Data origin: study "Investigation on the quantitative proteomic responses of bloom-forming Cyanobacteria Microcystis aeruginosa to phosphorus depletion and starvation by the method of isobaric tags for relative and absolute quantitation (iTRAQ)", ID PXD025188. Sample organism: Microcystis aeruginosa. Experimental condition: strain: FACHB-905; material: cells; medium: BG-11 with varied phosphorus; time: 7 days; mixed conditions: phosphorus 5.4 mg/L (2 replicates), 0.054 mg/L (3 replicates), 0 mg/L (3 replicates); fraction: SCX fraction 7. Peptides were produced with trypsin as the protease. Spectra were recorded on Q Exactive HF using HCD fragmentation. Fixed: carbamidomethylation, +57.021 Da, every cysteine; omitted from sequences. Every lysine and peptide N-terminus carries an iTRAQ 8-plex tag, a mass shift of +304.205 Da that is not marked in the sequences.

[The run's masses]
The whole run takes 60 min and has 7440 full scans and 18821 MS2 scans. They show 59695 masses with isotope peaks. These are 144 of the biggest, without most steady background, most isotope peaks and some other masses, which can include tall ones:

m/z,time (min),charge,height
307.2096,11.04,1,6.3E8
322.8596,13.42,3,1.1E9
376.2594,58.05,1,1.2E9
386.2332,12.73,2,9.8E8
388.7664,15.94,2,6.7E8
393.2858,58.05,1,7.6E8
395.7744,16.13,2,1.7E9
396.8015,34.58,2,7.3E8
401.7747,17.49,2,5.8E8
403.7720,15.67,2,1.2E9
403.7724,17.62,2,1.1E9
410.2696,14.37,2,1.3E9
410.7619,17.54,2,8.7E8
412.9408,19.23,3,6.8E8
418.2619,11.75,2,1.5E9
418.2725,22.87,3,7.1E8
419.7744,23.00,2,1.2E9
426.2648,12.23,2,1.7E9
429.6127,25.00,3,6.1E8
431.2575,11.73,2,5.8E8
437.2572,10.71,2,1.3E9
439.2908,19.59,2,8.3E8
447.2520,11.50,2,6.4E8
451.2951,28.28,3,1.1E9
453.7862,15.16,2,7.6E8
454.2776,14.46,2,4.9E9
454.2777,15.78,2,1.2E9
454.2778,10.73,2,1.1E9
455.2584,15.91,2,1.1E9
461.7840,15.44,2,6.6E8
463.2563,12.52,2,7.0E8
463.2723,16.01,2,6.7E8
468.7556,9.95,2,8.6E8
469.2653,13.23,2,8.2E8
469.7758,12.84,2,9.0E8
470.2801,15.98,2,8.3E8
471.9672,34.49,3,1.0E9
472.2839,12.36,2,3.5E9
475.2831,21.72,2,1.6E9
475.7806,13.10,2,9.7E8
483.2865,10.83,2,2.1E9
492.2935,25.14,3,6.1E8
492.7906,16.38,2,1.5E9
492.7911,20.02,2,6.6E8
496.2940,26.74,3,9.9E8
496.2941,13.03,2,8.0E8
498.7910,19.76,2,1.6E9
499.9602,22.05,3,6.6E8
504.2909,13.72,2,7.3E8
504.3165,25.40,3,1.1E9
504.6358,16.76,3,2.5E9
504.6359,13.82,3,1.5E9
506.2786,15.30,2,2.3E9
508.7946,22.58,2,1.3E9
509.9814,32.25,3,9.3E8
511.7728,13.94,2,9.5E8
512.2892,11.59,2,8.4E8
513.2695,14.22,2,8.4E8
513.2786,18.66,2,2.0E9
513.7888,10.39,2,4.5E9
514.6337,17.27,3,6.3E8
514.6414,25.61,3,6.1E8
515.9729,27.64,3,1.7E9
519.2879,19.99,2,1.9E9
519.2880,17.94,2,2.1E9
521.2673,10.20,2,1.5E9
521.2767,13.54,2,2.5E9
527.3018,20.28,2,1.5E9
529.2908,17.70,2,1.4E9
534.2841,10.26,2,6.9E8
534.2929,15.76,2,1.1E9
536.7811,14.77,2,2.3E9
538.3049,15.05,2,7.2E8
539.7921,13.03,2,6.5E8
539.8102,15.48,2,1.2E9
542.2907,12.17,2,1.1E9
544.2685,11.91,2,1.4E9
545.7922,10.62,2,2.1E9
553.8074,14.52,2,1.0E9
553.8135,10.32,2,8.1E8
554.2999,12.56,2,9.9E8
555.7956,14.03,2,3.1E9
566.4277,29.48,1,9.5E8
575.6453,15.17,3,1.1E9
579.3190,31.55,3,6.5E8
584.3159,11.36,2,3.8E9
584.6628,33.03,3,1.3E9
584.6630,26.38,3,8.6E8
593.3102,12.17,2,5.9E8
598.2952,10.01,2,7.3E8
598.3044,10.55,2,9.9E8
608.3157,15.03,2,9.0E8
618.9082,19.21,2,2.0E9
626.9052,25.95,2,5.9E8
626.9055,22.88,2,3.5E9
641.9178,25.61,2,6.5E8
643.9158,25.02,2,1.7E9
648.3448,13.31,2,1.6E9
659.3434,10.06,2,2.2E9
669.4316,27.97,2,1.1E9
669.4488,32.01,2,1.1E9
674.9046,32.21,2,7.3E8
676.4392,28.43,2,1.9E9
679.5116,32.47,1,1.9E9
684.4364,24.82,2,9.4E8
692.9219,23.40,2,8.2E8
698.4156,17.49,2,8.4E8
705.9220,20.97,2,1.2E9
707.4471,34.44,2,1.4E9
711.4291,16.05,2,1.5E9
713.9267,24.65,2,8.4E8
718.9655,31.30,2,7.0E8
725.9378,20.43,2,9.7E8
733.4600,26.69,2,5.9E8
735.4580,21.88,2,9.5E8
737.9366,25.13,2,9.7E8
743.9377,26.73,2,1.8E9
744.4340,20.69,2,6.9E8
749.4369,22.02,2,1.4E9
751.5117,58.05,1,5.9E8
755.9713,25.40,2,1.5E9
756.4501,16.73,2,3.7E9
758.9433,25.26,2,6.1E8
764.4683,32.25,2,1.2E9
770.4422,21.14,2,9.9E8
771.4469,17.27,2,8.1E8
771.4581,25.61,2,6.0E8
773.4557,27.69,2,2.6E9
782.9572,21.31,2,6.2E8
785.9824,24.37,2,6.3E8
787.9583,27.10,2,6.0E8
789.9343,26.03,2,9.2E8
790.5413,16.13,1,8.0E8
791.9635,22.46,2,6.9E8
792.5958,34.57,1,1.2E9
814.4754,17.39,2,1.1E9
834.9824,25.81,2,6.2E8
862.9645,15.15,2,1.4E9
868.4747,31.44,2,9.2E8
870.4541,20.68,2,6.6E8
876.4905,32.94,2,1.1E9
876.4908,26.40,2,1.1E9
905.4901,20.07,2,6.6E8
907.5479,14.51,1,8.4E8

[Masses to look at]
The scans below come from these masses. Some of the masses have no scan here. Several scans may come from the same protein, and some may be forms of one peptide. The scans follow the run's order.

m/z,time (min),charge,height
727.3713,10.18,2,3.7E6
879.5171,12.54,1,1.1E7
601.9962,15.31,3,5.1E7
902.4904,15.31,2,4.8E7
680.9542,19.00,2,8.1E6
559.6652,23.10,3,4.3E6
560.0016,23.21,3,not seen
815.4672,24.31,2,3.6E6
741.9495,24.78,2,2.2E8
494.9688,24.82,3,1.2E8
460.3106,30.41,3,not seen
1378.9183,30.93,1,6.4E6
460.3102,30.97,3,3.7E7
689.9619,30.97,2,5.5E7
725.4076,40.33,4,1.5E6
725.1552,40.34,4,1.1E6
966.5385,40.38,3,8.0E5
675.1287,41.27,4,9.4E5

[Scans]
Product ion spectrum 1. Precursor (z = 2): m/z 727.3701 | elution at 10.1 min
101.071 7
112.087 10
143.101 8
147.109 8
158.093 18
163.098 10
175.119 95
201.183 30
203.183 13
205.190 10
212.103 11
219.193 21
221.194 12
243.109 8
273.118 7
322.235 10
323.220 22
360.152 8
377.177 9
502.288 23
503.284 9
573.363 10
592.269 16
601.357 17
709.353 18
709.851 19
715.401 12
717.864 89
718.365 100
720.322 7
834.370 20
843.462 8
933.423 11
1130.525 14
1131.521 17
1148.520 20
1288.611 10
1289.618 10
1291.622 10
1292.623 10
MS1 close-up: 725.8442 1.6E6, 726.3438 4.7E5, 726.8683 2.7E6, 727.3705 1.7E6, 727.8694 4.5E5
Sequence: TNVNQSQSDR via the M+1 peak (very high)
Peak identities: y1+ at 175.119; y3+ at 377.177; y5+ at 592.269; y6+ at 720.322; y7+ at 834.370; y1-NH3+ at 158.093; y2-NH3+ at 273.118; y3-NH3+ at 360.152; b2-H2O+ at 502.288; b3-H2O+ at 601.357; b4-H2O+ at 715.401; b5-H2O+ at 843.462; precursor-H2O++ at 717.864; precursor-NH3++ at 718.365; int(NQ) at 243.109; imm. Q at 101.071; imm. R-NH3 at 112.087

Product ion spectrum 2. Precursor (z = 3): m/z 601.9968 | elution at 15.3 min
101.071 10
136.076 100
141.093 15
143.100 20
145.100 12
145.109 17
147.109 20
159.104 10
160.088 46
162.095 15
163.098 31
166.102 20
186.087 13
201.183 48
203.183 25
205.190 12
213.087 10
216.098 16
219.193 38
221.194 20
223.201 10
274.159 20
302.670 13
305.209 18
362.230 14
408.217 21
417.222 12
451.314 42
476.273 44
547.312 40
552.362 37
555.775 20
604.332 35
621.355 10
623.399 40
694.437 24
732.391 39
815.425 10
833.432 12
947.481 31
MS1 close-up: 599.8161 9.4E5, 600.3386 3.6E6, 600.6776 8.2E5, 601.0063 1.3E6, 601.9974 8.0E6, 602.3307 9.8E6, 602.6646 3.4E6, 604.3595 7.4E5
Sequence: GNAGQTNYAATK (very high)
Peak identities: y1+ at 451.314; y2+ at 552.362; y3+ at 623.399; y4+ at 694.437; b1+ at 362.230; b2+ at 476.273; b3+ at 547.312; b4+ at 604.332; b5+ at 732.391; b6+ at 833.432; b7+ at 947.481; b6-H2O+ at 815.425; int(NA) at 186.087; int(TN) at 216.098; imm. Q at 101.071; imm. Y at 136.076; cleaved tag at 305.209

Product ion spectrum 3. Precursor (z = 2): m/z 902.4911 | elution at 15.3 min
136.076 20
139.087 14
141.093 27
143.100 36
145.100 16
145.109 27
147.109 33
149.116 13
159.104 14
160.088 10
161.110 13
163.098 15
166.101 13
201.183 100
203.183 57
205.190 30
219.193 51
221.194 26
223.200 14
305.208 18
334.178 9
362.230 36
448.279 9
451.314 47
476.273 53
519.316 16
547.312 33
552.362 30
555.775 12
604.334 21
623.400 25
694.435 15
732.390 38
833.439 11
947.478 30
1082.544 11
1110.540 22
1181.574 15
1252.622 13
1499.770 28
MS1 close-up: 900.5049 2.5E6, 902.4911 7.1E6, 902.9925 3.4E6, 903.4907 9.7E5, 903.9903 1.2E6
Same neutral mass as scan 2, at another charge and at about the same time. Shared peaks include that scan's b4+, b5+, b6+, b7+, y1+, y2+, y3+ and y4+.
Sequence: GNAGQTNYAATK (very high)
Peak identities: y1+ at 451.314; y2+ at 552.362; y3+ at 623.400; y4+ at 694.435; b1+ at 362.230; b2+ at 476.273; b3+ at 547.312; b4+ at 604.334; b5+ at 732.390; b6+ at 833.439; b7+ at 947.478; b8+ at 1110.540; b9+ at 1181.574; b10+ at 1252.622; a2+ at 448.279; a3+ at 519.316; a8+ at 1082.544; imm. Y at 136.076; cleaved tag at 305.208

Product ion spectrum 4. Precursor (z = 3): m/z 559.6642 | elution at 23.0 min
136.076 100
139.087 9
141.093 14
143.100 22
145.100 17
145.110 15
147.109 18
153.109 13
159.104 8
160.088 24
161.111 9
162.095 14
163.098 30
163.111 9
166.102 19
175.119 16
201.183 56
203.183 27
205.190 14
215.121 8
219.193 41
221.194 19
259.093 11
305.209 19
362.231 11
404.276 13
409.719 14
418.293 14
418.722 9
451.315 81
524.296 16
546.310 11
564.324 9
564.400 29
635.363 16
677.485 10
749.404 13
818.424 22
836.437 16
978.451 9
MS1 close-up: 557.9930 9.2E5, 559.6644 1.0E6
Sequence: GTTANSYLIK via the M+1 peak (very high)
Peak identities: y1+ at 451.315; y2+ at 564.400; y3+ at 677.485; b1+ at 362.231; b3+ at 564.324; b4+ at 635.363; b5+ at 749.404; b6+ at 836.437; b3-H2O+ at 546.310; b6-H2O+ at 818.424; imm. Y at 136.076; cleaved tag at 305.209

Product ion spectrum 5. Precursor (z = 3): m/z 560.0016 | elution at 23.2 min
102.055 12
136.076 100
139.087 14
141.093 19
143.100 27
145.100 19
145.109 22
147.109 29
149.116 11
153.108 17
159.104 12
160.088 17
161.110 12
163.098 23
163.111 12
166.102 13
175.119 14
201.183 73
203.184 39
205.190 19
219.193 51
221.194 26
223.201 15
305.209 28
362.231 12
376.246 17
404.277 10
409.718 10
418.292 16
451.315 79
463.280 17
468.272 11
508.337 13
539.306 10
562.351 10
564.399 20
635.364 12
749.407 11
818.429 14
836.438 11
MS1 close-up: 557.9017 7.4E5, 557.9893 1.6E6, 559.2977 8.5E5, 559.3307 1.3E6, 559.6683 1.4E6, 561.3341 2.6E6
Sequence: GTTANSYLIK via the M+2 peak (very high)
Peak identities: y1+ at 451.315; y2+ at 564.399; b1+ at 362.231; b2+ at 463.280; b4+ at 635.364; b5+ at 749.407; b6+ at 836.438; b6-H2O+ at 818.429; imm. Y at 136.076; cleaved tag at 305.209

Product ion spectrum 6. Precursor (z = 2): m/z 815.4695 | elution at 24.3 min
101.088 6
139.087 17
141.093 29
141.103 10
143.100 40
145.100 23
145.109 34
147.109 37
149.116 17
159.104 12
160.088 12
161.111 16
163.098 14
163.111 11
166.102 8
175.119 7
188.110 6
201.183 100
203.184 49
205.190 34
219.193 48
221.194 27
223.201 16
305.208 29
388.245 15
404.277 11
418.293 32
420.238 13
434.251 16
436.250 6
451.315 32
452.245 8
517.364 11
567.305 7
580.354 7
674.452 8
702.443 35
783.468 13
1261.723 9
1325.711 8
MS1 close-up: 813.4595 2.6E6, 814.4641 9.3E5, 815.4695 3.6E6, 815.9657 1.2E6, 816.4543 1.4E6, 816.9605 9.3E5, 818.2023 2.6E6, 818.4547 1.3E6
Sequence: M(+15.99)VSLGLEEK (high)
Peak identities: y1+ at 451.315; y2+ at 580.354; b1+ at 452.245; precursor-CH4SO++ at 783.468

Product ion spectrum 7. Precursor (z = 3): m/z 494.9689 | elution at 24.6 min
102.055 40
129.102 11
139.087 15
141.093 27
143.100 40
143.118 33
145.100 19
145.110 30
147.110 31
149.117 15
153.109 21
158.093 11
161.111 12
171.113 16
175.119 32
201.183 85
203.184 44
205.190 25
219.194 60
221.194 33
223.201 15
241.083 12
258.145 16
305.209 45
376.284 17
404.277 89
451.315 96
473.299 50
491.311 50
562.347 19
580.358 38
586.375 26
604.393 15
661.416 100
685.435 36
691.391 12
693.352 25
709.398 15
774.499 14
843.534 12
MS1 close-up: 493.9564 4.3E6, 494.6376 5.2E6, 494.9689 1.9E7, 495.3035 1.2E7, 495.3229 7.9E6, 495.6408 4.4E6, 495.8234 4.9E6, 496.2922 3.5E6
Sequence: VSLGLEEK (very high)
Peak identities: y1+ at 451.315; y2+ at 580.358; y3+ at 709.398; b1+ at 404.277; b2+ at 491.311; b3+ at 604.393; b4+ at 661.416; b5+ at 774.499; y2-H2O+ at 562.347; y3-H2O+ at 691.391; b2-H2O+ at 473.299; a1+ at 376.284; int(LG-CO) at 143.118; int(LG) at 171.113; int(SLG) at 258.145; imm. E at 102.055; cleaved tag at 305.209

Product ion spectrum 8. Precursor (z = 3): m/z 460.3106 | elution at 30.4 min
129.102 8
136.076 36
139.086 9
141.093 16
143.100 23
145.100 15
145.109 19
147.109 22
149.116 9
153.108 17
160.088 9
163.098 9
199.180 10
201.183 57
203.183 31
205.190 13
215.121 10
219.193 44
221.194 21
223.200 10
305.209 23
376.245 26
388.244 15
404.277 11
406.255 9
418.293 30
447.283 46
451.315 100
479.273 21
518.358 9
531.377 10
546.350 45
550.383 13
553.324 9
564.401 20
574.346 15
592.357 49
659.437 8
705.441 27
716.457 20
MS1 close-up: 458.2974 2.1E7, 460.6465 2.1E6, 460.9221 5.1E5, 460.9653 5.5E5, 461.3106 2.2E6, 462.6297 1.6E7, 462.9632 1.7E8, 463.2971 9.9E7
Sequence: AAVIGLVK (very high)
Peak identities: y1+ at 451.315; y2+ at 550.383; b1+ at 376.245; b2+ at 447.283; b3+ at 546.350; b4+ at 659.437; b5+ at 716.457; a3+ at 518.358; cleaved tag at 305.209

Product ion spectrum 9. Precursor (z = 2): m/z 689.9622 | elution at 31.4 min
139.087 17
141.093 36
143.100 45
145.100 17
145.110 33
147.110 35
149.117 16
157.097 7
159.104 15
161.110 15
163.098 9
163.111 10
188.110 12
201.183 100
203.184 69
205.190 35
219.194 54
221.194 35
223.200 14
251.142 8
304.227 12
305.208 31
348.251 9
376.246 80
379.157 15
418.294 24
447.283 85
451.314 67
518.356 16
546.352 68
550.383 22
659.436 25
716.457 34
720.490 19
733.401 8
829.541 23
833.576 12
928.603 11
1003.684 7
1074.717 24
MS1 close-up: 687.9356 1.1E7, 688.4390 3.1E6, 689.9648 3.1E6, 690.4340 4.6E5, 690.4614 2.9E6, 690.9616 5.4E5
Same neutral mass as scan 8, in a different charge state. The peaks in common include that scan's b1+, b2+, b3+, b4+, b5+, y1+ and y2+.
Sequence: AAVIGLVK (very high)
Peak identities: y1+ at 451.314; y2+ at 550.383; y4+ at 720.490; y5+ at 833.576; y7+ at 1003.684; b1+ at 376.246; b2+ at 447.283; b3+ at 546.352; b4+ at 659.436; b5+ at 716.457; b6+ at 829.541; b7+ at 928.603; a1+ at 348.251; a3+ at 518.356; cleaved tag at 305.208

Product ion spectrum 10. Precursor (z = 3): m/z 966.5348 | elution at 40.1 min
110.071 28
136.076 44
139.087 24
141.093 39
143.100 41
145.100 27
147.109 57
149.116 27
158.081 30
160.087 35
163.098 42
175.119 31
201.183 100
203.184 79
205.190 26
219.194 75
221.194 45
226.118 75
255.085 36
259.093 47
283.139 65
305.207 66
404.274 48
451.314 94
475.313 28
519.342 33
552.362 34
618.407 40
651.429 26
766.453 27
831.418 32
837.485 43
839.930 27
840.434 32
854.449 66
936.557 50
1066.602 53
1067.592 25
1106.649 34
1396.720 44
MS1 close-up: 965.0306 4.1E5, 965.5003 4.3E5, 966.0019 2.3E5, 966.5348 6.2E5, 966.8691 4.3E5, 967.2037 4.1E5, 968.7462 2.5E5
Sequence: VAYTDLVTDNPQGLGIVADVTK (very high)
Peak identities: y1+ at 451.314; y2+ at 552.362; y3+ at 651.429; y4+ at 766.453; y5+ at 837.485; y6+ at 936.557; y8+ at 1106.649; b1+ at 404.274; b2+ at 475.313; b5+ at 854.449; b7+ at 1066.602; b10+ at 1396.720; int(PQG) at 283.139; imm. Y at 136.076

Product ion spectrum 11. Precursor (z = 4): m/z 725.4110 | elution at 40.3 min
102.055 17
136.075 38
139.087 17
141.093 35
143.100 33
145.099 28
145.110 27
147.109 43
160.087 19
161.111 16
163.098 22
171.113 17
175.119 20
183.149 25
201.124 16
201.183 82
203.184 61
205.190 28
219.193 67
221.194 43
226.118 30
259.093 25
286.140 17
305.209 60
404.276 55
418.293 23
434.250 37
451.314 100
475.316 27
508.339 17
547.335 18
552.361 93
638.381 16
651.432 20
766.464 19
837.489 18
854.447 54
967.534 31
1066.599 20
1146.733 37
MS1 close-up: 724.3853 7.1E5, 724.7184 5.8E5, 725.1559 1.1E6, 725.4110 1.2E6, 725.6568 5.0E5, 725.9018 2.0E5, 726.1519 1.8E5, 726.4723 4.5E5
Sequence: VAYTDLVTDNPQGLGIVADVTK via the M+1 peak (high); else VAYTDLVTDN(+0.98)PQGLGIVADVTK (very low)
Peak identities (best match): y1+ at 451.314; y2+ at 552.361; y3+ at 651.432; y4+ at 766.464; y5+ at 837.489; b1+ at 404.276; b2+ at 475.316; b3+ at 638.381; b5+ at 854.447; b6+ at 967.534; b7+ at 1066.599; imm. Y at 136.075; cleaved tag at 305.209

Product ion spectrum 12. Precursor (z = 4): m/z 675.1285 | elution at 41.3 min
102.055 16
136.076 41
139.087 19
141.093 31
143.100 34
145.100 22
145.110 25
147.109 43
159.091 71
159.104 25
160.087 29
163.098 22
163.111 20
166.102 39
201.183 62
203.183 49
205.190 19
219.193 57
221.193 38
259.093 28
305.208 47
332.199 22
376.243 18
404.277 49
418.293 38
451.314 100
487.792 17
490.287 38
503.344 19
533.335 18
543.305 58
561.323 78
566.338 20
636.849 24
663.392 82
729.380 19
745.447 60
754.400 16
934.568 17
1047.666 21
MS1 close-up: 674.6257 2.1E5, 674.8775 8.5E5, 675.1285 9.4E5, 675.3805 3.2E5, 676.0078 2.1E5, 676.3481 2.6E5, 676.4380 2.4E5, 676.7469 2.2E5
Sequence: ANAIAPGFINTEMTLAIPDK via the M+2 peak (high); else ANAIAPGFIN(+0.98)TEMTLAIPDK via the M+1 peak (very low)
Peak identities (best match): y1+ at 451.314; y2+ at 566.338; y3+ at 663.392; y3++ at 332.199; b1+ at 376.243; b2+ at 490.287; b3+ at 561.323; b5+ at 745.447; imm. E at 102.055; cleaved tag at 305.208

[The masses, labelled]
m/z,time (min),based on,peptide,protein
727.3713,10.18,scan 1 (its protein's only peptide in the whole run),TNVNQSQSDR via the M+1 peak,Flavoprotein (B0JKC9) (rests on one peptide)
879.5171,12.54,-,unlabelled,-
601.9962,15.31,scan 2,GNAGQTNYAATK,phaB
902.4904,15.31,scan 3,GNAGQTNYAATK,phaB
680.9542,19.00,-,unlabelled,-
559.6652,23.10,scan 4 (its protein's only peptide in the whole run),GTTANSYLIK via the M+1 peak,Flavoprotein (B0JKC9) (rests on one peptide)
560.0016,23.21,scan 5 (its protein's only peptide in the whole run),GTTANSYLIK via the M+2 peak,Flavoprotein (B0JKC9) (rests on one peptide)
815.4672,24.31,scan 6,M(+15.99)VSLGLEEK,phaB
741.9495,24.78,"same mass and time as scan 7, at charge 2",VSLGLEEK,phaB
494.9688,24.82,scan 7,VSLGLEEK,phaB
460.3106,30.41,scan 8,AAVIGLVK,phaB
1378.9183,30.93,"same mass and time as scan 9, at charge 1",AAVIGLVK,phaB
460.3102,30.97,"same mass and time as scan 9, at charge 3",AAVIGLVK,phaB
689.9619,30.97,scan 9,AAVIGLVK,phaB
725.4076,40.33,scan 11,VAYTDLVTDNPQGLGIVADVTK via the M+1 peak,phaB
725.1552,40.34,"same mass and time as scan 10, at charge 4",VAYTDLVTDNPQGLGIVADVTK,phaB
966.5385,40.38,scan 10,VAYTDLVTDNPQGLGIVADVTK,phaB
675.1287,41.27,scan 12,ANAIAPGFINTEMTLAIPDK via the M+2 peak,phaB

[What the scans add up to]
- Scans 1, 4 and 5: 2 peptides of Flavoprotein (MAE_61610, B0JKC9). These scans cover residues 42-51 and 414-423 of its 576 residues.
- Scans 2, 3, 6, 7, 8, 9, 10, 11 and 12: 6 peptides of PHA-specific acetoacetyl-CoA reductase (phaB, B0JWU0). These scans cover residues 1-9, 35-56, 138-157 and 170-189 of its 238 residues.